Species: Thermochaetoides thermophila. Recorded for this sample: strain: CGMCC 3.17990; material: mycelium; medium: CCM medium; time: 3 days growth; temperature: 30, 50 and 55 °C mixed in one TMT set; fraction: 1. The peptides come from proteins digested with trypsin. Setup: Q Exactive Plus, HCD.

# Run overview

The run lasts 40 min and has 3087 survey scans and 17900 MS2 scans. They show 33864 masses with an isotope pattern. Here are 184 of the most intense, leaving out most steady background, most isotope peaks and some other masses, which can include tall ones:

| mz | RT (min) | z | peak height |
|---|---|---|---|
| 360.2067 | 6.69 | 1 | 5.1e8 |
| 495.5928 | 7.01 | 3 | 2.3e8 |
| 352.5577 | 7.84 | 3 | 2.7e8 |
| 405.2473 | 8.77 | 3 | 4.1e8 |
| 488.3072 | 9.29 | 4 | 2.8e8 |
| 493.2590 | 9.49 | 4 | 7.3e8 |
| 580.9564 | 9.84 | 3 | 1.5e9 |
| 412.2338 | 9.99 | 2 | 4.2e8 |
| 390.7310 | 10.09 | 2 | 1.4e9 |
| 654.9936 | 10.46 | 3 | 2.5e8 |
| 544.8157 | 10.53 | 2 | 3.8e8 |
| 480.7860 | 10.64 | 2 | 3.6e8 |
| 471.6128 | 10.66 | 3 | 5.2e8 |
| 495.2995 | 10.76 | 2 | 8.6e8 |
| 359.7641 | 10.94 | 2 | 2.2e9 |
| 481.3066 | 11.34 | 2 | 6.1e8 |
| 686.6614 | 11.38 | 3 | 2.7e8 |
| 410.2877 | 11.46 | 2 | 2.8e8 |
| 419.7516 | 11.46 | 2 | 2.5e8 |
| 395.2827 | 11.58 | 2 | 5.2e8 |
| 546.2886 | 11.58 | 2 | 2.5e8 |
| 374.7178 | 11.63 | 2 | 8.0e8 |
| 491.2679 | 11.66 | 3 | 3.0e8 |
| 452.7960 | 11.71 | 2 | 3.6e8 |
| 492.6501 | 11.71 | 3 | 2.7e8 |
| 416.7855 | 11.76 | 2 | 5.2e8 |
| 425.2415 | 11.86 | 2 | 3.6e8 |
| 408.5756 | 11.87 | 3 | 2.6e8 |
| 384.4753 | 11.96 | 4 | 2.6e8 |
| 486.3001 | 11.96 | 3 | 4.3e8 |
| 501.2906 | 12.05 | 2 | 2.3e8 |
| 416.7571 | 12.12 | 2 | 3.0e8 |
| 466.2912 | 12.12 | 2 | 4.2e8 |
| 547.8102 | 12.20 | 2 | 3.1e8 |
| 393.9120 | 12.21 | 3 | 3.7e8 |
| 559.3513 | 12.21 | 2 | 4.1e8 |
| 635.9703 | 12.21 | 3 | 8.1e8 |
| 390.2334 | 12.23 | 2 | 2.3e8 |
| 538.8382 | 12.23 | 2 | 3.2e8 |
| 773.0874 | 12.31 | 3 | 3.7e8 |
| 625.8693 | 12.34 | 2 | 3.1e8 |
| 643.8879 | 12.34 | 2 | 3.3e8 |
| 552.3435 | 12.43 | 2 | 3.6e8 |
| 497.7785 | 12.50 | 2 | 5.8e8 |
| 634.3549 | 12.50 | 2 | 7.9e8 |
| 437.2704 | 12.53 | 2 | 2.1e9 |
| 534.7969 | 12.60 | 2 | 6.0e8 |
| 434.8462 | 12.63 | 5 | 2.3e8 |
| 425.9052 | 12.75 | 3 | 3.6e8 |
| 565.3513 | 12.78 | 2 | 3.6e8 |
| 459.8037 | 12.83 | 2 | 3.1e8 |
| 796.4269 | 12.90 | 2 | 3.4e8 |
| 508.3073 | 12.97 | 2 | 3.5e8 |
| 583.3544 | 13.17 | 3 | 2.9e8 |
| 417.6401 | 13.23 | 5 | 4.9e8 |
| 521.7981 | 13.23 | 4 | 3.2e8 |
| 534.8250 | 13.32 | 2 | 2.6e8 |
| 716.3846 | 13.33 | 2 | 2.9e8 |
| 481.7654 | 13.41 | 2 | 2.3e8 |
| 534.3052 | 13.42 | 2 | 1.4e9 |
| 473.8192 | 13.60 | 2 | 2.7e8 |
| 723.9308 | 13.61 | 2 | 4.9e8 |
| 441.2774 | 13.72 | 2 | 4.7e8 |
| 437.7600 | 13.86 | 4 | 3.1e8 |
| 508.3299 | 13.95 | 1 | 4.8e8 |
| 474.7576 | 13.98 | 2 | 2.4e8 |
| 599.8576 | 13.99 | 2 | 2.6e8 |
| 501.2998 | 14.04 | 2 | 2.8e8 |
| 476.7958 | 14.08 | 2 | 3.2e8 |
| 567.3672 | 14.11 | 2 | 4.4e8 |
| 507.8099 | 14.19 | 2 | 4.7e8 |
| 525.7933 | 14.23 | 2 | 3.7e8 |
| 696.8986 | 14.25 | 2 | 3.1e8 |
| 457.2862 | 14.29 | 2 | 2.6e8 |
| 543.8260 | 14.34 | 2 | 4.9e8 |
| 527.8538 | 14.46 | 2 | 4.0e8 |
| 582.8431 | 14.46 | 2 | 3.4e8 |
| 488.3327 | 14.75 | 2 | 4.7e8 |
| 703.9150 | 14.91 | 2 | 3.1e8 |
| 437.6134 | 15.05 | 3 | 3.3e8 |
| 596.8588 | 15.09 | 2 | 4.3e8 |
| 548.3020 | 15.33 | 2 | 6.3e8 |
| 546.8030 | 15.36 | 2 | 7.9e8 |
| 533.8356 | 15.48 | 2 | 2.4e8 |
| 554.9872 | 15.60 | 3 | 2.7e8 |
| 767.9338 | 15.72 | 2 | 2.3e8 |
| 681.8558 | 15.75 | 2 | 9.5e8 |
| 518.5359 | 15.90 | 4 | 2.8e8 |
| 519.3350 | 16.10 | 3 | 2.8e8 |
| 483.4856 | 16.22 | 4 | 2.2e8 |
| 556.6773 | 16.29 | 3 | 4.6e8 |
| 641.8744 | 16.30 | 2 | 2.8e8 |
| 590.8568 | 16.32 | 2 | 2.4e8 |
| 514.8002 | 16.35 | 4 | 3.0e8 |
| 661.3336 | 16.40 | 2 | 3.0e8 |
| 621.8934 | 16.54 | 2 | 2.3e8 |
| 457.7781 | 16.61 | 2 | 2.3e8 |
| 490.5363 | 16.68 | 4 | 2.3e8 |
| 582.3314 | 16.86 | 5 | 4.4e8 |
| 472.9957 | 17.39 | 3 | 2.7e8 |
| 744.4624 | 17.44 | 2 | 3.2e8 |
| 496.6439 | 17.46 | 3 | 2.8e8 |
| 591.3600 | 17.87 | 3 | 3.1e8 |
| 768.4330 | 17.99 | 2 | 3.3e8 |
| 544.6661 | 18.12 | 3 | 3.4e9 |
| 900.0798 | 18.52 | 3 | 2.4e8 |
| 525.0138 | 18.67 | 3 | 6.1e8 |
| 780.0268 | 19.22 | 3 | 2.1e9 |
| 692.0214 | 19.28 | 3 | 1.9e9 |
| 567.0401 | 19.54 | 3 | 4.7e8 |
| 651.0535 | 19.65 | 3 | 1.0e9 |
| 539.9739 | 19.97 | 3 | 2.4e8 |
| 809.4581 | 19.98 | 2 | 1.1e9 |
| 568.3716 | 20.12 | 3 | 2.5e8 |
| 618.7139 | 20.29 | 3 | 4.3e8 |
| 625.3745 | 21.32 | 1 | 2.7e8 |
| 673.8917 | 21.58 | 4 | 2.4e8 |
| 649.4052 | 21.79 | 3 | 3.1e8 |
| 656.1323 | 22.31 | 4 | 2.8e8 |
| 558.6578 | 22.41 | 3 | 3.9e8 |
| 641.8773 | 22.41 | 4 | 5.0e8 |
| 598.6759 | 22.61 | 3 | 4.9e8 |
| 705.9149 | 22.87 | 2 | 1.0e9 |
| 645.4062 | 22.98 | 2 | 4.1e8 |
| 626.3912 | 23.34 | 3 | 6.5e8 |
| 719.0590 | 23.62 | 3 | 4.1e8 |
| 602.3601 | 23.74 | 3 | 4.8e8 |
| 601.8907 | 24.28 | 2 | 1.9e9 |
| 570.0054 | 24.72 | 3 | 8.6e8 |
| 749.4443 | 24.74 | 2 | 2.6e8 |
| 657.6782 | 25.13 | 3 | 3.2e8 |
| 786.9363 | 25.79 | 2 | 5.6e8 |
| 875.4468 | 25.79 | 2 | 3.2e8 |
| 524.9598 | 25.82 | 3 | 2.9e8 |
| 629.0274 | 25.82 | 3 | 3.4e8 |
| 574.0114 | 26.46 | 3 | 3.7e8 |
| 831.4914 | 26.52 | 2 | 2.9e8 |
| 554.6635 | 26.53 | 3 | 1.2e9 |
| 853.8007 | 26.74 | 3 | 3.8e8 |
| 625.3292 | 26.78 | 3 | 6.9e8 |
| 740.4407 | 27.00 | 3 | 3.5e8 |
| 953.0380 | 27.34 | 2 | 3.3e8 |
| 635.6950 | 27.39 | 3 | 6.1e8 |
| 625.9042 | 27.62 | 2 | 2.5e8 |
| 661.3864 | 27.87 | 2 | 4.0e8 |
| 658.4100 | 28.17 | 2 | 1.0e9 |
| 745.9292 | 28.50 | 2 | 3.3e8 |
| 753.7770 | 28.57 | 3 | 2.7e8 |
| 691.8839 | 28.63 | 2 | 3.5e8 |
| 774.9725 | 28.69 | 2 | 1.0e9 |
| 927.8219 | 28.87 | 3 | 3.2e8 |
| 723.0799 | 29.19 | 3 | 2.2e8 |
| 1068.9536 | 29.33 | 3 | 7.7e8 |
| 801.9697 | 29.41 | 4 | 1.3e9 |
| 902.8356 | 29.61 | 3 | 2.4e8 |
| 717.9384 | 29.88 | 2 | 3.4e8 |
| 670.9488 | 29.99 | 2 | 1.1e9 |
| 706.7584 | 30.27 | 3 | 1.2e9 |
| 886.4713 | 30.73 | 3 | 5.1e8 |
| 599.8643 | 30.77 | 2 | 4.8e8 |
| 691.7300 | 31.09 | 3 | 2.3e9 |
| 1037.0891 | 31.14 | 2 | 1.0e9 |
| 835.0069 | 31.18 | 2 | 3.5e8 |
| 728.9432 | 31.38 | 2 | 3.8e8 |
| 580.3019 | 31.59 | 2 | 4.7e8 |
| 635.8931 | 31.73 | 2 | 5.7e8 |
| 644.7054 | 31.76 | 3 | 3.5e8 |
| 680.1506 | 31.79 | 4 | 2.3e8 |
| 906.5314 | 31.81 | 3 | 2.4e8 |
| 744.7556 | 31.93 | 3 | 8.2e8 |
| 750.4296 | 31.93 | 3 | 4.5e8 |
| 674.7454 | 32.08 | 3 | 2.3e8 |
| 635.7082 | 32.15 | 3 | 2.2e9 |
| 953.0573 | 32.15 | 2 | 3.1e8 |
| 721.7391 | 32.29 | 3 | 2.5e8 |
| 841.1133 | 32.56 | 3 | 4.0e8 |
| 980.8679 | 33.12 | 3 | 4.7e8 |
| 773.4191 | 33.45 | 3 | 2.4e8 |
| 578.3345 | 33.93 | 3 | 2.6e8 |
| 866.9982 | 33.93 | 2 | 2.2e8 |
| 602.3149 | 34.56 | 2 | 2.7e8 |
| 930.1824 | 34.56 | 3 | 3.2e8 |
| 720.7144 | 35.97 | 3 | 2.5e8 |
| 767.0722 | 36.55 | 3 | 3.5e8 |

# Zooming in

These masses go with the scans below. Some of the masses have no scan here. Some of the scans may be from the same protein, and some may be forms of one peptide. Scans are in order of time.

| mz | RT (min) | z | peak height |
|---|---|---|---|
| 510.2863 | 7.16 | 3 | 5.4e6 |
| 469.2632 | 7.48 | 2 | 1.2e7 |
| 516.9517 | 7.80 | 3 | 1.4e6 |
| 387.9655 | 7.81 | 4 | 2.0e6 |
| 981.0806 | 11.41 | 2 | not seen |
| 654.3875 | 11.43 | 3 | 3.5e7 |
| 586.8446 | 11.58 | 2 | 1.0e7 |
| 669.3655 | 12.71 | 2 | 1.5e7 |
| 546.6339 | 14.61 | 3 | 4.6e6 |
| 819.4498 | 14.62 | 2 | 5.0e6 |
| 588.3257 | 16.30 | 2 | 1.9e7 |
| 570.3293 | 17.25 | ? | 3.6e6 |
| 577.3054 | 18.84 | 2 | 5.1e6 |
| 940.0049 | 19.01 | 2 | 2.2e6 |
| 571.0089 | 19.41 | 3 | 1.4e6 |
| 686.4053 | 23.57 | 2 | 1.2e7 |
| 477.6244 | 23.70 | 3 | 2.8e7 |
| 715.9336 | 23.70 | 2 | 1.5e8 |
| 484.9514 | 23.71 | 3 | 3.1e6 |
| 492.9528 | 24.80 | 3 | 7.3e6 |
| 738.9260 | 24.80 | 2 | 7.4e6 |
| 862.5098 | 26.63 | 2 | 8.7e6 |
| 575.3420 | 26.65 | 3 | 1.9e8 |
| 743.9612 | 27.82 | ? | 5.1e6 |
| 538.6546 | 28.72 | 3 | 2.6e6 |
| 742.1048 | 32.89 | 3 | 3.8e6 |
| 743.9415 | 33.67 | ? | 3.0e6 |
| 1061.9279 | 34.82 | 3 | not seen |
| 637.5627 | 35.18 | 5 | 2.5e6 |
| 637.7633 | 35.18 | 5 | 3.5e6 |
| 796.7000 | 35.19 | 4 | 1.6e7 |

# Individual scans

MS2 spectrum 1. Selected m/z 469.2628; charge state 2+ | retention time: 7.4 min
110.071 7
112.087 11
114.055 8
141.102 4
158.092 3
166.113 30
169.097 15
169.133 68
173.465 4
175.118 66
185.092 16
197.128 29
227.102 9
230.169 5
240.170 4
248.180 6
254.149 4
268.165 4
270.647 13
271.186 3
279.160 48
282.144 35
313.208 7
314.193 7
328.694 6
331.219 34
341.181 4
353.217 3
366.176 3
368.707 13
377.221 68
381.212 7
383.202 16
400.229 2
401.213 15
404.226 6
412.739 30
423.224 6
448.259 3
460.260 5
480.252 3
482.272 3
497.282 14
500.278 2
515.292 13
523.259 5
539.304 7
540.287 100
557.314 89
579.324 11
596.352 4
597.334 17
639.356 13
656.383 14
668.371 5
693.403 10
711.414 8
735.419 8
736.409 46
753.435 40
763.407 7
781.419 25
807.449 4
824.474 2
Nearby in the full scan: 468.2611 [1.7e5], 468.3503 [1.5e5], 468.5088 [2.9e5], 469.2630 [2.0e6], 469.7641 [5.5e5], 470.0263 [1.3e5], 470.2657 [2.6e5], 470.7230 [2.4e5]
Peaks accounted for: 112.087: immonium R-NH3, 114.055: b1, 141.102: internal-AP-CO, 158.092: y1-NH3, 169.097: internal-AP, 169.133: internal-PV-CO, 175.118: y1, 185.092: b2, 197.128: internal-PV, 227.102: internal-PE, 254.149: a3, 268.165: internal-APV, 270.647: y4-NH3^2, 279.160: y4^2, 282.144: b3, 313.208: y2-H2O, 314.193: y2-NH3, 328.694: y5^2, 331.219: y2, 353.217: a4, 368.707: y6-NH3^2, 377.221: y6^2, 381.212: b4, 383.202: internal-PER, 404.226: y7-NH3^2, 412.739: y7^2, 423.224: internal-PVPE, 460.260: y3, 482.272: internal-VPER, 539.304: y4-H2O, 540.287: y4-NH3, 557.314: y4, 579.324: internal-PVPER, 639.356: y5-NH3, 656.383: y5, 735.419: y6-H2O, 736.409: y6-NH3, 753.435: y6, 763.407: b7, 807.449: y7-NH3, 824.474: y7
Best candidate: (+42.01)-AAPVPERR [0.99]
Protein: Isochorismatase-like domain-containing protein (CTHT_0024050, G0S546, Chaetomium thermophilum)

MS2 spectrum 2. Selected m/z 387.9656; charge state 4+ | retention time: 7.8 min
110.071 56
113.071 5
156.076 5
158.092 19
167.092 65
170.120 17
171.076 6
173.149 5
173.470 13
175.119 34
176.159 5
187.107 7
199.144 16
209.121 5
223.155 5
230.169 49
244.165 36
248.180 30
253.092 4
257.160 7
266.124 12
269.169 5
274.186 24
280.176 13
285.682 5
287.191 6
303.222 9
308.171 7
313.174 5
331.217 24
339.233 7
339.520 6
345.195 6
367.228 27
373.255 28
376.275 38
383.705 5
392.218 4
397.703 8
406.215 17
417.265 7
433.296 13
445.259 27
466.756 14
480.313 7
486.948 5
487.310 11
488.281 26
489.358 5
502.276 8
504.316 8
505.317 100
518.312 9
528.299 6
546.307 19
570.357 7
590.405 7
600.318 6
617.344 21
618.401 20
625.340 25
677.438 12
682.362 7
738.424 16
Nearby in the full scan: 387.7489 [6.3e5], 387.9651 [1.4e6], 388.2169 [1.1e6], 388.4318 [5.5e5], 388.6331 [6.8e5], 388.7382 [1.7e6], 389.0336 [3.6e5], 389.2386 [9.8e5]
Peaks accounted for: 110.071: immonium H, 158.092: y1-NH3, 175.119: y1, 199.144: internal-VV, 209.121: y5^3, 230.169: intact tag, 253.092: internal-HD, 257.160: y2-NH3, 266.124: internal-AH(+57.02), 274.186: y2, 280.176: internal-H(+57.02)I-CO, 303.222: a1, 308.171: internal-H(+57.02)I, 313.174: y5^2, 331.217: b1, 373.255: y3, 383.705: precursor-NH3^4, 397.703: b5-NH3^2, 406.215: b5^2, 417.265: a2, 445.259: b2, 466.756: y7^2, 488.281: y4, 502.276: y8^2, 518.312: a3, 528.299: b3-H2O, 546.307: b3, 600.318: b4-NH3, 617.344: b4, 625.340: y5, 738.424: y6
Best candidate: (+229.16)-TNTAH(+57.02)IHDVVR [0.90]
Protein: NAD-dependent epimerase/dehydratase domain-containing protein (CTHT_0053440, G0SDY4, Chaetomium thermophilum)

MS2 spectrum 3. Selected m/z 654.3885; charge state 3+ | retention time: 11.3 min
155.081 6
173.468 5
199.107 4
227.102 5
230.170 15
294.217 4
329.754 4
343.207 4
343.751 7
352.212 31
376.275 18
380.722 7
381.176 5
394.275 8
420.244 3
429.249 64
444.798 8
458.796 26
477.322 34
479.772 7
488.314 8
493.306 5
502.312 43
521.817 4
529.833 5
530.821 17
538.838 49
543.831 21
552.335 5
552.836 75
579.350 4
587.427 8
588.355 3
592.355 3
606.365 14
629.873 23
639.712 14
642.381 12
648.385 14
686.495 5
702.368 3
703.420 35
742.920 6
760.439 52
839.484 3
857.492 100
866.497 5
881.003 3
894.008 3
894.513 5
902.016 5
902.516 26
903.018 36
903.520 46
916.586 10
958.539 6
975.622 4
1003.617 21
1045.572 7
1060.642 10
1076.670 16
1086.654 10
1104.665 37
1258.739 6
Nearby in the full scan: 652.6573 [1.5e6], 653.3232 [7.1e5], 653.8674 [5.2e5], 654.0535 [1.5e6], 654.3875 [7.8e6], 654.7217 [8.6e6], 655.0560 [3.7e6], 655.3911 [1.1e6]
Peaks accounted for: 155.081: internal-PG, 199.107: internal-TP, 227.102: internal-PE, 230.170: intact tag, 294.217: b1^2, 343.207: y4-H2O^2, 343.751: b2^2, 352.212: y4^2, 376.275: y1, 380.722: y5^2, 381.176: internal-PGPE, 394.275: b3^2, 420.244: y6-H2O^2, 429.249: y6^2, 458.796: b4^2, 477.322: y2, 479.772: y7^2, 493.306: b5-H2O^2, 502.312: b5^2, 543.831: b6-H2O^2, 552.836: b6^2, 587.427: b1, 588.355: y3-H2O, 592.355: b7-H2O^2, 606.365: y3, 629.873: b8^2, 648.385: precursor-H2O^3, 686.495: b2, 703.420: y4, 742.920: b10^2, 760.439: y5, 839.484: y6-H2O, 857.492: y6, 916.586: b4, 958.539: y7, 975.622: a5, 1003.617: b5, 1045.572: y8, 1076.670: a6, 1086.654: b6-H2O, 1104.665: b6, 1258.739: b8
Best candidate: (+229.16)-K(+229.16)VTESTPGPETK(+229.16) [0.99]
Protein: Altered inheritance of mitochondria protein 21 (CTHT_0042770, G0SAM1, Chaetomium thermophilum)

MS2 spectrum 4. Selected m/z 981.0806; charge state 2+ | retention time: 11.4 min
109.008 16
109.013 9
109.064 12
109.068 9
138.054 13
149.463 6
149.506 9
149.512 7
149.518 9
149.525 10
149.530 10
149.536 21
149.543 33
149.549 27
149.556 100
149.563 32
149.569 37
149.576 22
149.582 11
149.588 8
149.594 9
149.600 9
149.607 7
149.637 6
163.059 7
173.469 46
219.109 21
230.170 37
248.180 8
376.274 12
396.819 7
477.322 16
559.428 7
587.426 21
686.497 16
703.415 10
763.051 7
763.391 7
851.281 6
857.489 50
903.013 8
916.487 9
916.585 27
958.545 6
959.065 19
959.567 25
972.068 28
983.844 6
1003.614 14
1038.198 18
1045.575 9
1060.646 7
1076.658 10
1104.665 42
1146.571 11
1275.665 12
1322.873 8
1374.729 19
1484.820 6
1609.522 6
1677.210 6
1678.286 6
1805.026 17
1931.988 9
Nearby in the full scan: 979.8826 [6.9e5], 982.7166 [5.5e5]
The same neutral mass as scan 3, at another charge and at about the same time. The peaks in common include that scan's b5, b6, y1, y2, y4, y6, y7 and y8.
Peaks accounted for: 230.170: intact tag, 376.274: y1, 477.322: y2, 559.428: a1, 587.426: b1, 686.497: b2, 703.415: y4, 857.489: y6, 916.585: b4, 958.545: y7, 972.068: precursor-H2O^2, 1003.614: b5, 1045.575: y8, 1104.665: b6, 1275.665: y10, 1374.729: y11, 1484.820: b10
Best candidate: (+229.16)-K(+229.16)VTESTPGPETK(+229.16) [0.99]
Protein: Altered inheritance of mitochondria protein 21 (CTHT_0042770, G0SAM1, Chaetomium thermophilum)

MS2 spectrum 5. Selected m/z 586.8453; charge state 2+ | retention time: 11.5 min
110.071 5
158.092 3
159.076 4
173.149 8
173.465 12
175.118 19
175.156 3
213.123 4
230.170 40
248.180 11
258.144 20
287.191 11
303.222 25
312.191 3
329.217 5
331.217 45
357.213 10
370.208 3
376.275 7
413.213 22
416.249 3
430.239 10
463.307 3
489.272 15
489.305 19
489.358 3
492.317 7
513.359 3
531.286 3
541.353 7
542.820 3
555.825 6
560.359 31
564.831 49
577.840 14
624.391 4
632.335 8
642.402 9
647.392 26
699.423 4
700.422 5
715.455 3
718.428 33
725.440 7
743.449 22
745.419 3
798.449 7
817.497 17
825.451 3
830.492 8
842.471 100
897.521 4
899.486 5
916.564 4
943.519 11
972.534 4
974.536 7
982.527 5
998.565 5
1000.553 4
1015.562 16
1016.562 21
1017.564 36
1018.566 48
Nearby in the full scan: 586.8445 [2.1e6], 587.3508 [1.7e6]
Peaks accounted for: 158.092: y1-NH3, 175.118: y1, 230.170: intact tag, 303.222: a1, 312.191: internal-PIT, 331.217: b1, 413.213: y4-NH3, 430.239: y4, 513.359: a3, 531.286: y5, 541.353: b3, 577.840: precursor-H2O^2, 624.391: b4-H2O, 632.335: y6, 642.402: b4, 715.455: a5, 725.440: b5-H2O, 743.449: b5, 745.419: y7, 825.451: y8-NH3, 842.471: y8, 897.521: b7, 998.565: b8
Best candidate: (+229.16)-TPITTPGTR [0.99]
Protein: Uncharacterized protein (CTHT_0052510, G0SDP5, Chaetomium thermophilum)

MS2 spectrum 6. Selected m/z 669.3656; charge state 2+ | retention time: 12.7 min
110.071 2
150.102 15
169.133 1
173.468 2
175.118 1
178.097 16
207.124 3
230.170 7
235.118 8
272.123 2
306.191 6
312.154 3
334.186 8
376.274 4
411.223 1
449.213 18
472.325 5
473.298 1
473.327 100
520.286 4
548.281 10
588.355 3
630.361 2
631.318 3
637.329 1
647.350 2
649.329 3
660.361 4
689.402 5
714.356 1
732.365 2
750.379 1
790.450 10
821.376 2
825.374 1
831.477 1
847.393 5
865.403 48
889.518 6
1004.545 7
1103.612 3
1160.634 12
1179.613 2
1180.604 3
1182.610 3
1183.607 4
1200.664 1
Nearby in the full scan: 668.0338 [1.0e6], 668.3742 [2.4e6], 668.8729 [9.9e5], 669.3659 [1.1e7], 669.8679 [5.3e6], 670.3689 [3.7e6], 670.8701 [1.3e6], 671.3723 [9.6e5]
Peaks accounted for: none
Best candidate: unidentified

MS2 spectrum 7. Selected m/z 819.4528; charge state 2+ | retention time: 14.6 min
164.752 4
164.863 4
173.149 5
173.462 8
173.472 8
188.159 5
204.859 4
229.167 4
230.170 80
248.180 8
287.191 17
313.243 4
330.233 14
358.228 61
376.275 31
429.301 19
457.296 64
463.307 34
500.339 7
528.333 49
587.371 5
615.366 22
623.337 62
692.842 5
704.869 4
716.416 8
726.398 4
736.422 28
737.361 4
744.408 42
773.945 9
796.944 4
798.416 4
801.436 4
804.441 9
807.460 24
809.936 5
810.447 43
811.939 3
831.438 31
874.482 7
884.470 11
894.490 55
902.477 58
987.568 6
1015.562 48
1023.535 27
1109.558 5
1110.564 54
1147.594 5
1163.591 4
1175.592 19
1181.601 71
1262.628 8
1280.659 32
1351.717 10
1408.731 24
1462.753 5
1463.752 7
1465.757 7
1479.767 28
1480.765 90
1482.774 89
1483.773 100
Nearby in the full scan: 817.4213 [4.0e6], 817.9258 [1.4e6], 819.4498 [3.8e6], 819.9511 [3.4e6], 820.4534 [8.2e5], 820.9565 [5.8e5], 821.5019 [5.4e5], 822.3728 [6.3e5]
Peaks accounted for: 230.170: intact tag, 287.191: b1, 330.233: a2, 358.228: b2, 376.275: y1, 429.301: a3, 457.296: b3, 463.307: y2, 500.339: a4, 528.333: b4, 587.371: a5, 615.366: b5, 623.337: y3, 716.416: a6, 726.398: b6-H2O, 736.422: y4, 744.408: b6, 807.460: y5, 810.447: precursor-H2O^2, 831.438: b7, 874.482: a8, 884.470: b8-H2O, 894.490: y6, 902.477: b8, 987.568: a9, 1015.562: b9, 1023.535: y7, 1110.564: y8, 1147.594: a10, 1163.591: y9-H2O, 1175.592: b10, 1181.601: y9, 1262.628: b11, 1280.659: y10, 1351.717: y11
Best candidate: (+229.16)-GAVASESAIC(+57.02)SK(+229.16) [0.99]
Protein: Gamma-glutamyltranspeptidase-like protein (CTHT_0004630, G0RXX5, Chaetomium thermophilum)

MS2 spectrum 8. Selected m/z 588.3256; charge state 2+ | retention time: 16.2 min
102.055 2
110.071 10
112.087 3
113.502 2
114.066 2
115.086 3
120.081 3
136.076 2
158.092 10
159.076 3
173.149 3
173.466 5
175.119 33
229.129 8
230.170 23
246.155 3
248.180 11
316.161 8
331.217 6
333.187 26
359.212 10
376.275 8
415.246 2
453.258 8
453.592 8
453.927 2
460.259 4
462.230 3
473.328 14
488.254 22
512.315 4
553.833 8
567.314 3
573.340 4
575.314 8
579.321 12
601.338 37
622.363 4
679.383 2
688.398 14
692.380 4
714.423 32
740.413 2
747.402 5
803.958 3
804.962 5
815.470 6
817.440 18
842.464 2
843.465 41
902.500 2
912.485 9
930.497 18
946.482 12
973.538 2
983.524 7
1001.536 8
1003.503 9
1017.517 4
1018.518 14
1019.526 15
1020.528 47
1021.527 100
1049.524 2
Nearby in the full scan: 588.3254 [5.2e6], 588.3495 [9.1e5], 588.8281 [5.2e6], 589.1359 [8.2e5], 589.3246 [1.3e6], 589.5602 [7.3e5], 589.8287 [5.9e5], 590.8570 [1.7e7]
Peaks accounted for: 102.055: immonium E, 112.087: immonium R-NH3, 158.092: y1-NH3, 159.076: internal-SA, 175.119: y1, 229.129: y2-NH3, 230.170: intact tag, 246.155: y2, 316.161: y3-NH3, 331.217: a1, 333.187: y3, 359.212: b1, 460.259: a2, 462.230: y4, 488.254: b2, 573.340: a3, 575.314: y5, 579.321: precursor-H2O^2, 601.338: b3, 688.398: y6, 714.423: b4, 815.470: a5, 817.440: y7, 843.465: b5, 902.500: a6, 912.485: b6-H2O, 930.497: b6, 973.538: a7, 983.524: b7-H2O, 1001.536: b7
Best candidate: (+229.16)-EEILESAR [0.99]
Protein: Mannan endo-1,6-alpha-mannosidase (CTHT_0020800, G0S3F2, Chaetomium thermophilum)

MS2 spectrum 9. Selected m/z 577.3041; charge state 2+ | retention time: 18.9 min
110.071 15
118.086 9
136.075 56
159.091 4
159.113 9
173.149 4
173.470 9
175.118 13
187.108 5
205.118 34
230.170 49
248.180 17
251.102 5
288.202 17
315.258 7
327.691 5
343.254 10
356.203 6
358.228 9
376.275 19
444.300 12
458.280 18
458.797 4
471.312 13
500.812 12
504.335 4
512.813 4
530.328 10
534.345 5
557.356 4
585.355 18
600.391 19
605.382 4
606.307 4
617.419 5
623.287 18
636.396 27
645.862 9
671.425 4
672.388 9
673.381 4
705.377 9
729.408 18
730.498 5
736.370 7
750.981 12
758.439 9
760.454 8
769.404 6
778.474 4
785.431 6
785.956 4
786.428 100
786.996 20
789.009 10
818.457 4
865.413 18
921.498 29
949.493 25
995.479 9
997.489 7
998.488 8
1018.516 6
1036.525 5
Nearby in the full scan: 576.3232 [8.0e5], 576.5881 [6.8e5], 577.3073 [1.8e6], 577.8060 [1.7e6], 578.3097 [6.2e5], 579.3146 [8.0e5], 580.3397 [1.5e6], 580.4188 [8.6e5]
Peaks accounted for: 118.086: y1, 136.075: immonium Y, 187.108: y2-H2O, 205.118: y2, 230.170: intact tag, 358.228: b1, 471.312: b2, 557.356: a3, 585.355: b3, 672.388: b4, 729.408: b5, 758.439: a6, 769.404: b6-NH3, 786.428: b6, 921.498: a7, 949.493: b7, 1018.516: b8-H2O, 1036.525: b8
Best candidate: (+229.16)-QINSGGYSV [0.99]
Protein: Gamma-glutamyltranspeptidase-like protein (CTHT_0004630, G0RXX5, Chaetomium thermophilum)

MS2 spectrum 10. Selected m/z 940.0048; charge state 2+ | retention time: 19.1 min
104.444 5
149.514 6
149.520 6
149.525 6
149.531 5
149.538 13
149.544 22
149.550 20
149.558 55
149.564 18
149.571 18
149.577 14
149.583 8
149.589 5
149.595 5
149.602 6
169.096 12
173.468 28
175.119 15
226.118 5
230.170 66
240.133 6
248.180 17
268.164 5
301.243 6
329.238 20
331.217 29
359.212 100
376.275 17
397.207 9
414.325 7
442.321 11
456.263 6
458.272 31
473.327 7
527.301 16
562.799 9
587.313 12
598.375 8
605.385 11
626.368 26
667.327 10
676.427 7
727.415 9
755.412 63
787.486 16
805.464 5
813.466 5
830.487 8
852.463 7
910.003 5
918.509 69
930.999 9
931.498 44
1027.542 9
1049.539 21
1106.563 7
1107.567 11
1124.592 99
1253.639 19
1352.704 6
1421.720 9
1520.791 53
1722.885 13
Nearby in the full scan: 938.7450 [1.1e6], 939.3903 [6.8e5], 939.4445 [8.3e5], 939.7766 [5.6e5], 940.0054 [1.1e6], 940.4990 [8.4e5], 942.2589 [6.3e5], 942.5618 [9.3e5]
Peaks accounted for: 169.096: internal-PA, 175.119: y1, 230.170: intact tag, 268.164: internal-PAV, 331.217: a1, 359.212: b1, 397.207: internal-PAVE, 456.263: b2, 458.272: y4, 527.301: b3, 562.799: y10^2, 587.313: y5, 598.375: a4, 626.368: b4, 667.327: internal-PPTIEE, 727.415: a5, 755.412: b5, 852.463: b6, 930.999: precursor-H2O^2, 1027.542: y9, 1107.567: y10-NH3, 1124.592: y10, 1253.639: y11, 1352.704: y12, 1421.720: b11, 1520.791: y14
Best candidate: (+229.16)-EPAVEPPTIEEPVSR [0.99]
Protein: Altered inheritance of mitochondria protein 21 (CTHT_0042770, G0SAM1, Chaetomium thermophilum)

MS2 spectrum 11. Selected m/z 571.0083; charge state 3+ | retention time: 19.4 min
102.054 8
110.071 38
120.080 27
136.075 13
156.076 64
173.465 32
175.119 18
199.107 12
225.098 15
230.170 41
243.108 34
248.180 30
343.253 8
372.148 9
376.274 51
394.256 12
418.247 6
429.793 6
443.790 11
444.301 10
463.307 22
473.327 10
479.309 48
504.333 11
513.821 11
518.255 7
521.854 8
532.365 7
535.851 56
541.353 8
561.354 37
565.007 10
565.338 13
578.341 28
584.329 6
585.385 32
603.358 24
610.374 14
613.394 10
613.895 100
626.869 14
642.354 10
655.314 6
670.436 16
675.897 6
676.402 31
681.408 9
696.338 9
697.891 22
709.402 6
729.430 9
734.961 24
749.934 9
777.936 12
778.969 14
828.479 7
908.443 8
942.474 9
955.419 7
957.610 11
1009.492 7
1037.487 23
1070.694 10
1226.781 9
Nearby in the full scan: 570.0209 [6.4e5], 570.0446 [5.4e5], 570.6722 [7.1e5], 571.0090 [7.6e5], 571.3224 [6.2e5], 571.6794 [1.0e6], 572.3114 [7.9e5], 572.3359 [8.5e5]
Peaks accounted for: 102.054: immonium E, 110.071: immonium H, 156.076: y1, 225.098: y2-H2O, 230.170: intact tag, 243.108: y2, 372.148: y3, 394.256: b3^2, 443.790: b4^2, 479.309: b5^2, 535.851: b6^2, 565.007: precursor-H2O^3, 565.338: precursor-NH3^3, 585.385: b7^2, 613.895: b8^2, 670.436: b9^2, 734.961: b10^2, 957.610: b5, 1070.694: b6, 1226.781: b8
Best candidate: (+229.16)-K(+229.16)AEVAIVGIESH [0.99]
Protein: Isochorismatase-like domain-containing protein (CTHT_0024050, G0S546, Chaetomium thermophilum)

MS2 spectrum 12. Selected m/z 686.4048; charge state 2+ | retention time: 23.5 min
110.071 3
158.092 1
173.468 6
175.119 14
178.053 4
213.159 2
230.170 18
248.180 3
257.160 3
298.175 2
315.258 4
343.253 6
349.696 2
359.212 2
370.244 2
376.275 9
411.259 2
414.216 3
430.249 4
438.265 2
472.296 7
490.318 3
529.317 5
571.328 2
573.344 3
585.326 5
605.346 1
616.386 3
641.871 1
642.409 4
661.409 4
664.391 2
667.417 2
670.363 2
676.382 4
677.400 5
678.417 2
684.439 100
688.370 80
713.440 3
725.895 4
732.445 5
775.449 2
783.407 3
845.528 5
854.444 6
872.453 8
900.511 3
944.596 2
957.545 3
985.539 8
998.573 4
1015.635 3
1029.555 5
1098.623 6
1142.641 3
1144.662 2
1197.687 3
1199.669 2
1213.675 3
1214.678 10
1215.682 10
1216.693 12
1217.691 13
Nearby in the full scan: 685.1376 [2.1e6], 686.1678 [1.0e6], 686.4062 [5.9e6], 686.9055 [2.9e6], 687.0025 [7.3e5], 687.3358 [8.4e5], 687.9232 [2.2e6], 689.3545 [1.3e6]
Peaks accounted for: 158.092: y1-NH3, 175.119: y1, 213.159: internal-LV, 230.170: intact tag, 257.160: y2-NH3, 298.175: internal-PSI, 315.258: a1, 343.253: b1, 370.244: y3-NH3, 411.259: internal-PSIL, 472.296: b2, 573.344: b3, 667.417: y6-NH3, 670.363: b4-H2O, 677.400: precursor-H2O^2, 684.439: y6, 688.370: b4, 854.444: b6-H2O, 872.453: b6, 900.511: y8, 957.545: a7, 985.539: b7, 1029.555: y9, 1098.623: b8, 1197.687: b9
Best candidate: (+229.16)-LETDPSILVR [0.99]
Protein: Phosphopantothenate-cysteine ligase-like protein (CTHT_0012610, G0S176, Chaetomium thermophilum)

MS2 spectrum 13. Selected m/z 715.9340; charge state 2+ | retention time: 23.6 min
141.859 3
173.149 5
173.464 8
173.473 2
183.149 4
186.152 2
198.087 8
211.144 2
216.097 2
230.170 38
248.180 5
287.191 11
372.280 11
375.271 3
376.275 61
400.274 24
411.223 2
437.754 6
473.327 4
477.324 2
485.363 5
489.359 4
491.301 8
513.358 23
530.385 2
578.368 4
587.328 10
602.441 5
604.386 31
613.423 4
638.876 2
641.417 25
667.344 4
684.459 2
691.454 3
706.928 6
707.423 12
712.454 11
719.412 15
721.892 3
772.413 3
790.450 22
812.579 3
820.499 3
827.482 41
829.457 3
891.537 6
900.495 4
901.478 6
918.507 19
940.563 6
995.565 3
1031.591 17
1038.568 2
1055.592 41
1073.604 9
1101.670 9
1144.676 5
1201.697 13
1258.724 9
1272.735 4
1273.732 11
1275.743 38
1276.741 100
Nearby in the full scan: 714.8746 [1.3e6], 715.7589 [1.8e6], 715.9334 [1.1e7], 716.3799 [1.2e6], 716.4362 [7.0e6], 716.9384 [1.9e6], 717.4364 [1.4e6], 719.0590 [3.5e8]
Peaks accounted for: 230.170: intact tag, 287.191: b1, 372.280: a2, 376.275: y1, 400.274: b2, 485.363: a3, 491.301: y2, 513.358: b3, 604.386: y3, 613.423: a4, 641.417: b4, 684.459: a5, 706.928: precursor-H2O^2, 707.423: precursor-NH3^2, 712.454: b5, 719.412: y4, 790.450: y5, 827.482: b6, 900.495: y6-H2O, 901.478: y6-NH3, 918.507: y6, 940.563: b7, 1031.591: y7, 1038.568: b8-NH3, 1055.592: b8, 1144.676: y8
Best candidate: (+229.16)-GLLQADLDK(+229.16) [0.99]
Protein: Isochorismatase-like domain-containing protein (CTHT_0024050, G0S546, Chaetomium thermophilum)

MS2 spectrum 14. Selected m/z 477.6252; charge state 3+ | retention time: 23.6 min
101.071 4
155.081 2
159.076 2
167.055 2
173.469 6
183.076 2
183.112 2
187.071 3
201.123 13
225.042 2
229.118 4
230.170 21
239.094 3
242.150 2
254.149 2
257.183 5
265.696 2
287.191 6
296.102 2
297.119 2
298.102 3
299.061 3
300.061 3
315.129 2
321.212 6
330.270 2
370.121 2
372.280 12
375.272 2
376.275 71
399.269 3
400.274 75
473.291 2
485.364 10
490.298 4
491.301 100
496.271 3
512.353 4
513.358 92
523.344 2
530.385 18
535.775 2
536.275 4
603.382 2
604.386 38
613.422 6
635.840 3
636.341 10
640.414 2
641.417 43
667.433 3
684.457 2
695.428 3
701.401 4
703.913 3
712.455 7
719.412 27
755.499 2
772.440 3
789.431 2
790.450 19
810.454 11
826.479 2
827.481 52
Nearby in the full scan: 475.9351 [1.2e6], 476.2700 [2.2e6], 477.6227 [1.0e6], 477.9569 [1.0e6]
The same neutral mass as scan 13, in a different charge state and at about the same time. Shared peaks include that scan's b4, b5, b6, y1, y2, y3, y4 and y5.
Peaks accounted for: 101.071: immonium Q, 159.076: internal-AD-CO, 187.071: internal-AD, 201.123: internal-DL-CO, 229.118: internal-DL, 230.170: intact tag, 242.150: internal-LQ, 287.191: b1, 315.129: internal-QAD, 372.280: a2, 376.275: y1, 400.274: b2, 473.291: y2-H2O, 485.364: a3, 491.301: y2, 513.358: b3, 604.386: y3, 613.422: a4, 641.417: b4, 684.457: a5, 695.428: b5-NH3, 701.401: y4-H2O, 712.455: b5, 719.412: y4, 772.440: y5-H2O, 790.450: y5, 810.454: b6-NH3, 827.481: b6
Best candidate: (+229.16)-GLLQADLDK(+229.16) [0.99]
Protein: Isochorismatase-like domain-containing protein (CTHT_0024050, G0S546, Chaetomium thermophilum)

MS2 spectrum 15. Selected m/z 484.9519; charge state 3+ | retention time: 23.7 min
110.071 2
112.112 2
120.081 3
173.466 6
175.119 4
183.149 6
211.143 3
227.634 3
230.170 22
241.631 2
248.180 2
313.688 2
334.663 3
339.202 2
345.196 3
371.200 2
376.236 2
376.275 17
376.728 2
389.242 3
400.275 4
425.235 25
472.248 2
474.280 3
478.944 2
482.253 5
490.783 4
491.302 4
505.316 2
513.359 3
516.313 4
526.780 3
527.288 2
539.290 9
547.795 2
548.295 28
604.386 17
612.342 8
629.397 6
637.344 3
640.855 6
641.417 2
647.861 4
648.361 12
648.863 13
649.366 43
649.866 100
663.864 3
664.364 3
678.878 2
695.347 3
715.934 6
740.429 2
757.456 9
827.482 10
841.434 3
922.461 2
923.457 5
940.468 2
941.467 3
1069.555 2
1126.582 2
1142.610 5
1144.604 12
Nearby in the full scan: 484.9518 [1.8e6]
Peaks accounted for: 230.170: intact tag, 371.200: y4^2, 376.275: y1, 400.275: b2, 474.280: y2-NH3, 478.944: precursor-H2O^3, 491.302: y2, 513.359: b3, 527.288: y7^2, 604.386: y3, 641.417: b4, 923.457: y6-NH3
Best candidate: (+229.16)-GLLQADLDK(+229.16), carrying a sodium ion in place of a proton (+21.982 Da) at an undetermined site [0.40]
Protein: Isochorismatase-like domain-containing protein (CTHT_0024050, G0S546, Chaetomium thermophilum), if the peptide is right

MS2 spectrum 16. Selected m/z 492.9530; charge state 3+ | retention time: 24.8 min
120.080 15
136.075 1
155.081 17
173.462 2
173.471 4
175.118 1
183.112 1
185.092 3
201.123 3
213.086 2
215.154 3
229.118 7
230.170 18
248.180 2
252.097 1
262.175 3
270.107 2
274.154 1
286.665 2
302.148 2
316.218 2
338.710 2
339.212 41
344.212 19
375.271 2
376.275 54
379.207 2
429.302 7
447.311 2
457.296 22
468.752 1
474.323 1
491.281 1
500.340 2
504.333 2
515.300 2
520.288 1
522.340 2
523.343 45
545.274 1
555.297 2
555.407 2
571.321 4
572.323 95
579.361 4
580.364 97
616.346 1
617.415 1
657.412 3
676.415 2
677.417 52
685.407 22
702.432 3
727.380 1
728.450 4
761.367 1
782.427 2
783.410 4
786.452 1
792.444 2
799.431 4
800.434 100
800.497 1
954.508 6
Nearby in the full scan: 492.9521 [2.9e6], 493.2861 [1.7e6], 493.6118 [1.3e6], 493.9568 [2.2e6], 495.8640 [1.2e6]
Peaks accounted for: 120.080: immonium F, 155.081: internal-PG, 185.092: internal-DP-CO, 201.123: internal-ID-CO, 213.086: internal-DP, 229.118: internal-ID, 230.170: intact tag, 262.175: y2^2, 270.107: internal-DPG, 302.148: internal-PGF, 316.218: a1, 339.212: y4^2, 344.212: b1, 376.275: y1, 429.302: a2, 457.296: b2, 523.343: y2, 555.297: b3-NH3, 572.323: b3, 580.364: y3, 657.412: a4, 677.417: y4, 685.407: b4, 782.427: b5-H2O, 783.410: b5-NH3, 792.444: y5, 800.434: b5, 954.508: b7
Best candidate: (+229.16)-NIDLDPGFK(+229.16) [0.99]
Protein: Phosphatase-like protein (CTHT_0037080, G0S7P6, Chaetomium thermophilum)

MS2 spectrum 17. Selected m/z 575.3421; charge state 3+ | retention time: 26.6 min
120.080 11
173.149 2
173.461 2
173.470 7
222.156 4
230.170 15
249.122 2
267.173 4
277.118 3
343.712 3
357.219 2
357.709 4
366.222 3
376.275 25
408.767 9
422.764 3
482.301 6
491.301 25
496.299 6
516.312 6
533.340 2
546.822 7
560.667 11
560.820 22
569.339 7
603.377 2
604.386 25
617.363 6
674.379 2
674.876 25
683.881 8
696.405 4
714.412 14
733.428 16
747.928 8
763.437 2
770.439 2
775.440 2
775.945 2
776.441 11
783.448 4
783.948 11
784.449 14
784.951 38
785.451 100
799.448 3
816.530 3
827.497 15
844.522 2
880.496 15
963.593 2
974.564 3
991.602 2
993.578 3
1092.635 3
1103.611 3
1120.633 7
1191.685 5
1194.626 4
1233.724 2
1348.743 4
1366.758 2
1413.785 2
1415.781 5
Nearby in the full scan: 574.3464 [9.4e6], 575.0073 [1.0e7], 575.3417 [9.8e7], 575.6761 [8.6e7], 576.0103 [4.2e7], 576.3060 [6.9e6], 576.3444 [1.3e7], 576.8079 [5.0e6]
Peaks accounted for: 120.080: immonium F, 230.170: intact tag, 249.122: internal-FE-CO, 267.173: b2^2, 277.118: internal-FE, 357.219: b4-H2O^2, 357.709: b4-NH3^2, 366.222: b4^2, 376.275: y1, 422.764: b5^2, 491.301: y2, 496.299: b6^2, 516.312: b2-NH3, 533.340: b2, 560.820: b7^2, 569.339: precursor-H2O^3, 604.386: y3, 617.363: b8^2, 674.876: b9^2, 714.412: b4-NH3, 733.428: y4, 816.530: a5, 827.497: b5-NH3, 844.522: b5, 880.496: y5, 974.564: b6-NH3, 993.578: y6, 1092.635: a7, 1103.611: b7-NH3, 1120.633: b7, 1191.685: y8, 1233.724: b8, 1348.743: b9
Best candidate: (+229.16)-FRPTIFELDK(+229.16) [0.99]
Protein: Isochorismatase-like domain-containing protein (CTHT_0024050, G0S546, Chaetomium thermophilum)

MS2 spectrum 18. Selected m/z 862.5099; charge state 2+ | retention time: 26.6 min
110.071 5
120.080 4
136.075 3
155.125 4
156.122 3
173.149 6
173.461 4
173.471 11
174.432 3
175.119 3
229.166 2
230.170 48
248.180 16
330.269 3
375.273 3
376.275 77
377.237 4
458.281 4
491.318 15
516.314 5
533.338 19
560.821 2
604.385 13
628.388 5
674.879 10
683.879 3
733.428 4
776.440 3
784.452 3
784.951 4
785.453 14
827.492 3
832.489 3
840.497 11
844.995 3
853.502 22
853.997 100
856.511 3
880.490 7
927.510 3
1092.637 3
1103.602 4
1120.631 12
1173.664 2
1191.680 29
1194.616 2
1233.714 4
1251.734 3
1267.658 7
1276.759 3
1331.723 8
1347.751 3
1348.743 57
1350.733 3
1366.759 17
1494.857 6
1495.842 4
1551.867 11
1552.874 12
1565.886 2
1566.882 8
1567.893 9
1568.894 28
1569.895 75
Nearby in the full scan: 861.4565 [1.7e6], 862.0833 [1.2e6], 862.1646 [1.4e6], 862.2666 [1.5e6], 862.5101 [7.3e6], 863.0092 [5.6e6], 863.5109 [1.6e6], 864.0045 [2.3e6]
The same neutral mass as scan 17, in a different charge state and at about the same time. The peaks in common include that scan's b8, b9, b9^2, y1, y3, y4, y5 and y8.
Peaks accounted for: 120.080: immonium F, 230.170: intact tag, 376.275: y1, 377.237: b1, 516.314: b2-NH3, 533.338: b2, 560.821: b7^2, 604.385: y3, 674.879: b9^2, 733.428: y4, 827.492: b5-NH3, 853.502: precursor-H2O^2, 853.997: precursor-NH3^2, 880.490: y5, 1092.637: a7, 1103.602: b7-NH3, 1120.631: b7, 1173.664: y8-H2O, 1191.680: y8, 1233.714: b8, 1331.723: b9-NH3, 1348.743: b9
Best candidate: (+229.16)-FRPTIFELDK(+229.16) [0.99]
Protein: Isochorismatase-like domain-containing protein (CTHT_0024050, G0S546, Chaetomium thermophilum)

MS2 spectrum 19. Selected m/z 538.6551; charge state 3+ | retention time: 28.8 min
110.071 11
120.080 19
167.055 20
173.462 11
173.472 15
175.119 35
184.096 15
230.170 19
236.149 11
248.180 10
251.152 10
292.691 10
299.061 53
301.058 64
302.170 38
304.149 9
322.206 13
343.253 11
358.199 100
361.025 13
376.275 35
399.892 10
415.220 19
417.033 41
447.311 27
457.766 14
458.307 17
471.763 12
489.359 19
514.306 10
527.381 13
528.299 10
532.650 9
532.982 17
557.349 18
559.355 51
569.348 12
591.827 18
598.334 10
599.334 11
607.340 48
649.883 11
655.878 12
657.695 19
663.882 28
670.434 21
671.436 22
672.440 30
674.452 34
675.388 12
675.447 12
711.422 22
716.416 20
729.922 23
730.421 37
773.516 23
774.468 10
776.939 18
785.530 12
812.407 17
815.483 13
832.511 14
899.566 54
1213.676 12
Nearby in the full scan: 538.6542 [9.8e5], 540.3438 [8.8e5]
Peaks accounted for: 175.119: y1, 230.170: intact tag, 251.152: b2^2, 358.199: b4^2, 415.220: b5^2, 458.307: y4, 471.763: b6^2, 532.650: precursor-H2O^3, 532.982: precursor-NH3^3, 559.355: y5, 598.334: b9-H2O^2, 607.340: b9^2, 663.882: b10^2, 672.440: y6, 711.422: b11-H2O^2, 785.530: y7, 812.407: b5-NH3, 899.566: y8, 1213.676: b9
Best candidate: (+229.16)-DRVDNLLTGILR [0.99]
Protein: Mannan endo-1,6-alpha-mannosidase (CTHT_0020800, G0S3F2, Chaetomium thermophilum)

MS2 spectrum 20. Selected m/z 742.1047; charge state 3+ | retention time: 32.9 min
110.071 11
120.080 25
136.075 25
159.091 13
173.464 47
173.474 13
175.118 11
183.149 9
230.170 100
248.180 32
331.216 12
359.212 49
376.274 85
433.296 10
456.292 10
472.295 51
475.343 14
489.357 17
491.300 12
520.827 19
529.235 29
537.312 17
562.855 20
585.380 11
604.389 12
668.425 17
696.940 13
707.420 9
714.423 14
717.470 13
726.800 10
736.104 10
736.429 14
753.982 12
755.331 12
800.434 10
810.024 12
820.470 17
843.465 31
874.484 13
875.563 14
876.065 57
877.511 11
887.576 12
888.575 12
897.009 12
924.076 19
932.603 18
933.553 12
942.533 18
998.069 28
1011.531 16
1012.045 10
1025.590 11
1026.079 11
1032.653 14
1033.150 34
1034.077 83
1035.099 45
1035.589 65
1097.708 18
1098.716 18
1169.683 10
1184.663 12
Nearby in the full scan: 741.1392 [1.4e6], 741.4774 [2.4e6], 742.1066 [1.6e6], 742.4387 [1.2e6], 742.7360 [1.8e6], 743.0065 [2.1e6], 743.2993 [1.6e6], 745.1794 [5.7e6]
Peaks accounted for: none
Best candidate: no confident match

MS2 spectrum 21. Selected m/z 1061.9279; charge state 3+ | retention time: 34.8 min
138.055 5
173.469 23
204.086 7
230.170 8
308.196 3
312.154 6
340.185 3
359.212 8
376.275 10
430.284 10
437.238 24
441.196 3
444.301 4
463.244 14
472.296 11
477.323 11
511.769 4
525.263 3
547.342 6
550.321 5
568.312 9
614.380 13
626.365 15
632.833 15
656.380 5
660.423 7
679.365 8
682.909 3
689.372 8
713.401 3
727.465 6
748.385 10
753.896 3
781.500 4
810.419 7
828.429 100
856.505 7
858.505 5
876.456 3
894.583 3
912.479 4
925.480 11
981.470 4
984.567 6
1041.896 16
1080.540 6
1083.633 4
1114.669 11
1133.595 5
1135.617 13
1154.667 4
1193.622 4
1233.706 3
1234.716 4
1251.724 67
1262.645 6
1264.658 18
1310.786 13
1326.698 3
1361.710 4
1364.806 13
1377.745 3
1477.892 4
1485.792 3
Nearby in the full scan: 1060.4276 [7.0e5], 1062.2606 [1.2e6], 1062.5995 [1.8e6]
Peaks accounted for: 230.170: intact tag, 308.196: internal-PPI, 340.185: internal-LPE, 376.275: y1, 430.284: b2, 437.238: internal-PPIE, 477.323: y2, 525.263: internal-PAVQE, 550.321: internal-PPIEI, 614.380: y3, 626.365: y9^2, 656.380: b4, 679.365: internal-PPIEIE, 682.909: y10^2, 713.401: b5, 727.465: y4, 810.419: b6-H2O, 828.429: b6, 856.505: y5, 925.480: b7, 984.567: y6, 1083.633: y7, 1135.617: b9, 1154.667: y8, 1233.706: y9-H2O, 1234.716: y9-H2O M+1, 1251.724: y9, 1264.658: b10, 1364.806: y10, 1377.745: b11, 1477.892: y11
Best candidate: (+229.16)-SLPEGDPPIEIESLIIPAVQELHTK(+229.16) [0.90]
Protein: Phosphopantothenate-cysteine ligase-like protein (CTHT_0012610, G0S176, Chaetomium thermophilum)

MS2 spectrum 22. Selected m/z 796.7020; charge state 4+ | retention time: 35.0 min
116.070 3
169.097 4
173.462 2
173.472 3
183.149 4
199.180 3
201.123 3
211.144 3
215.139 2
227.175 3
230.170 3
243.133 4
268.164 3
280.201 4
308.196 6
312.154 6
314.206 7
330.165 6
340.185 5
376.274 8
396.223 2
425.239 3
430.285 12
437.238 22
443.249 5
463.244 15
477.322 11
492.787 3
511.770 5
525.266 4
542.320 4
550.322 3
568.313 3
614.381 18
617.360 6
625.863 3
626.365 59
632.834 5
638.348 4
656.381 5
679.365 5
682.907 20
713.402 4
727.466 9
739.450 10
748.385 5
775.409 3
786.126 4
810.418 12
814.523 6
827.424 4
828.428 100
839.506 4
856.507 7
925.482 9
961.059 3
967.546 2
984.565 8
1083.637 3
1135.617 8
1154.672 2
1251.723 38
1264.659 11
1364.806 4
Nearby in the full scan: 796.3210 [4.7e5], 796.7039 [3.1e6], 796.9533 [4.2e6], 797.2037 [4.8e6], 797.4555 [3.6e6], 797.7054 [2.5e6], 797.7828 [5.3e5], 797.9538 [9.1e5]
The same neutral mass as scan 21, at another charge and at about the same time. The peaks in common include scan 21's y5, y6, y7, y8, y9, y9^2, y10 and y10^2.
Peaks accounted for: 169.097: internal-PA, 183.149: internal-LP-CO, 199.180: internal-LI-CO, 201.123: internal-SL, 211.144: internal-LP, 215.139: internal-IE-CO, 227.175: internal-LI, 230.170: intact tag, 243.133: internal-IE, 268.164: internal-PAV, 308.196: internal-PPI, 312.154: internal-IES-H2O, 314.206: internal-SLI, 330.165: internal-IES, 340.185: internal-LPE, 376.274: y1, 396.223: internal-PAVQ, 430.285: b2, 437.238: internal-PPIE, 443.249: internal-IESL, 477.322: y2, 492.787: y6^2, 525.266: internal-PAVQE, 542.320: y7^2, 550.322: internal-PPIEI, 614.381: y3, 617.360: y9-H2O^2, 626.365: y9^2, 638.348: internal-PAVQEL, 656.381: b4, 679.365: internal-PPIEIE, 682.907: y10^2, 713.402: b5, 727.466: y4, 739.450: y11^2, 786.126: y19^3, 810.418: b6-H2O, 828.428: b6, 839.506: y13^2, 856.507: y5, 925.482: b7, 967.546: y6-NH3, 984.565: y6, 1083.637: y7, 1135.617: b9, 1154.672: y8, 1251.723: y9, 1264.659: b10, 1364.806: y10
Best candidate: (+229.16)-SLPEGDPPIEIESLIIPAVQELHTK(+229.16) [0.99]
Protein: Phosphopantothenate-cysteine ligase-like protein (CTHT_0012610, G0S176, Chaetomium thermophilum)

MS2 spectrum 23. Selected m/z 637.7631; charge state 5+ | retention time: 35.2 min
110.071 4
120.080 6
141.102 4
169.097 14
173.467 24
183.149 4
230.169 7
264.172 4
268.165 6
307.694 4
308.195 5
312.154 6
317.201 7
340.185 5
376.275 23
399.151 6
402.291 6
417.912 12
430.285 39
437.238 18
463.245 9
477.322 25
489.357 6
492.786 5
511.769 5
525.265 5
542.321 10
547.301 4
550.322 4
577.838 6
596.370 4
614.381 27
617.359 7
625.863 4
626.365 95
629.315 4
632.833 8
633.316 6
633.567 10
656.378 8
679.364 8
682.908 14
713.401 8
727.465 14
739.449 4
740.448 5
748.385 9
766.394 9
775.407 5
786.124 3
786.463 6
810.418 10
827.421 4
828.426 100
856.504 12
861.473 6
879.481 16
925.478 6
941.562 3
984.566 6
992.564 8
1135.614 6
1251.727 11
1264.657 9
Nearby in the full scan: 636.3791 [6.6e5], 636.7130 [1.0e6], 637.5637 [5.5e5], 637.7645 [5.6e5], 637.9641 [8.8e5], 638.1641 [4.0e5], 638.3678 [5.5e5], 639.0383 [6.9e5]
Peaks accounted for: 110.071: immonium H, 141.102: internal-PA-CO, 169.097: internal-PA, 230.169: intact tag, 268.165: internal-PAV, 307.694: y3^2, 308.195: internal-PPI, 317.201: b1, 340.185: internal-LPE, 376.275: y1, 399.151: internal-PEGD, 402.291: a2, 417.912: y9^3, 430.285: b2, 437.238: internal-PPIE, 477.322: y2, 492.786: y6^2, 525.265: internal-PAVQE, 542.321: y7^2, 550.322: internal-PPIEI, 577.838: y8^2, 596.370: y3-H2O, 614.381: y3, 617.359: y9-H2O^2, 626.365: y9^2, 656.378: b4, 679.364: internal-PPIEIE, 682.908: y10^2, 713.401: b5, 727.465: y4, 739.449: y11^2, 786.124: y19^3, 786.463: y19^3 M+1, 810.418: b6-H2O, 828.426: b6, 856.504: y5, 925.478: b7, 984.566: y6, 1135.614: b9, 1251.727: y9, 1264.657: b10
Best candidate: (+229.16)-SLPEGDPPIEIESLIIPAVQELHTK(+229.16) selected as M+1 [0.99]
Protein: Phosphopantothenate-cysteine ligase-like protein (CTHT_0012610, G0S176, Chaetomium thermophilum)

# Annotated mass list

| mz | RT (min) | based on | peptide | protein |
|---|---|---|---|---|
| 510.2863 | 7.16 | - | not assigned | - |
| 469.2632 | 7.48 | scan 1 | (+42.01)-AAPVPERR | Isochorismatase-like domain-containing protein (G0S546) |
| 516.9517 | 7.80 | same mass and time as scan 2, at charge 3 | (+229.16)-TNTAH(+57.02)IHDVVR | NAD-dependent epimerase/dehydratase domain-containing protein (G0SDY4) |
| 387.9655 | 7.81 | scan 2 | (+229.16)-TNTAH(+57.02)IHDVVR | NAD-dependent epimerase/dehydratase domain-containing protein (G0SDY4) |
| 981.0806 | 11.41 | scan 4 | (+229.16)-K(+229.16)VTESTPGPETK(+229.16) | Altered inheritance of mitochondria protein 21 (G0SAM1) |
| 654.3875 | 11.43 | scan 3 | (+229.16)-K(+229.16)VTESTPGPETK(+229.16) | Altered inheritance of mitochondria protein 21 (G0SAM1) |
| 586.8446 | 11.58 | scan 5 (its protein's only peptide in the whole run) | (+229.16)-TPITTPGTR | Uncharacterized protein (G0SDP5) (rests on one peptide) |
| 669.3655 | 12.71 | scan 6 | not assigned | - |
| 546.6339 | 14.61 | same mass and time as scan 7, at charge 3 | (+229.16)-GAVASESAIC(+57.02)SK(+229.16) | Gamma-glutamyltranspeptidase-like protein (G0RXX5) |
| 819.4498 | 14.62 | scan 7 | (+229.16)-GAVASESAIC(+57.02)SK(+229.16) | Gamma-glutamyltranspeptidase-like protein (G0RXX5) |
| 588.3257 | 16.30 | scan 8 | (+229.16)-EEILESAR | Mannan endo-1,6-alpha-mannosidase (G0S3F2) |
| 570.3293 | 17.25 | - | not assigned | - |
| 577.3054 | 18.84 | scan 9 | (+229.16)-QINSGGYSV | Gamma-glutamyltranspeptidase-like protein (G0RXX5) |
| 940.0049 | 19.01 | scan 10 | (+229.16)-EPAVEPPTIEEPVSR | Altered inheritance of mitochondria protein 21 (G0SAM1) |
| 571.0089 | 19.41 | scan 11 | (+229.16)-K(+229.16)AEVAIVGIESH | Isochorismatase-like domain-containing protein (G0S546) |
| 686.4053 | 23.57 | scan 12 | (+229.16)-LETDPSILVR | Phosphopantothenate-cysteine ligase-like protein (G0S176) |
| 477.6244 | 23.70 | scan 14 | (+229.16)-GLLQADLDK(+229.16) | Isochorismatase-like domain-containing protein (G0S546) |
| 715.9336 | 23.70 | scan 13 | (+229.16)-GLLQADLDK(+229.16) | Isochorismatase-like domain-containing protein (G0S546) |
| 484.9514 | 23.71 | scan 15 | (+229.16)-GLLQADLDK(+229.16) with a sodium ion in place of a proton (+21.982 Da) (unlocalised) (only a guess) | Isochorismatase-like domain-containing protein (G0S546), if the peptide is right |
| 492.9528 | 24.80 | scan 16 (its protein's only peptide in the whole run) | (+229.16)-NIDLDPGFK(+229.16) | Phosphatase-like protein (G0S7P6) (rests on one peptide) |
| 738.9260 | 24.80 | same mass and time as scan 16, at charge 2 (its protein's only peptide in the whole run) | (+229.16)-NIDLDPGFK(+229.16) | Phosphatase-like protein (G0S7P6) (rests on one peptide) |
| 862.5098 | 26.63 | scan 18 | (+229.16)-FRPTIFELDK(+229.16) | Isochorismatase-like domain-containing protein (G0S546) |
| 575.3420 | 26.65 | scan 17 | (+229.16)-FRPTIFELDK(+229.16) | Isochorismatase-like domain-containing protein (G0S546) |
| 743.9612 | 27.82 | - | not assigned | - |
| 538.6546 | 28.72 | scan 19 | (+229.16)-DRVDNLLTGILR | Mannan endo-1,6-alpha-mannosidase (G0S3F2) |
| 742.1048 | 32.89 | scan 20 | not assigned | - |
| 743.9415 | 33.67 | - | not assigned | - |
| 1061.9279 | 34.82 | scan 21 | (+229.16)-SLPEGDPPIEIESLIIPAVQELHTK(+229.16) | Phosphopantothenate-cysteine ligase-like protein (G0S176) |
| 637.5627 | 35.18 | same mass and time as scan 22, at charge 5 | (+229.16)-SLPEGDPPIEIESLIIPAVQELHTK(+229.16) | Phosphopantothenate-cysteine ligase-like protein (G0S176) |
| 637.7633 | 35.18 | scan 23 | (+229.16)-SLPEGDPPIEIESLIIPAVQELHTK(+229.16) selected as M+1 | Phosphopantothenate-cysteine ligase-like protein (G0S176) |
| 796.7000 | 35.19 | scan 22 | (+229.16)-SLPEGDPPIEIESLIIPAVQELHTK(+229.16) | Phosphopantothenate-cysteine ligase-like protein (G0S176) |

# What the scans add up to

- Scans 1, 11, 13, 14, 17 and 18: 4 peptides of Isochorismatase-like domain-containing protein (CTHT_0024050, G0S546, Chaetomium thermophilum). These scans cover residues 2-9, 24-33, 80-88 and 109-120 of its 211 residues. Scan 15 may belong here too.
- Scans 3, 4 and 10: 2 peptides of Altered inheritance of mitochondria protein 21 (CTHT_0042770, G0SAM1, Chaetomium thermophilum). These scans cover residues 389-403 and 895-906 of its 936 residues.
- Scans 7 and 9: 2 peptides of Gamma-glutamyltranspeptidase-like protein (CTHT_0004630, G0RXX5, Chaetomium thermophilum). These scans cover residues 45-56 and 533-541 of its 541 residues.
- Scans 8 and 19: 2 peptides of Mannan endo-1,6-alpha-mannosidase (CTHT_0020800, G0S3F2, Chaetomium thermophilum). These scans cover residues 40-47 and 291-302 of its 474 residues.
- Scans 12, 21, 22 and 23: 2 peptides of Phosphopantothenate-cysteine ligase-like protein (CTHT_0012610, G0S176, Chaetomium thermophilum). These scans cover residues 285-294 and 358-382 of its 394 residues.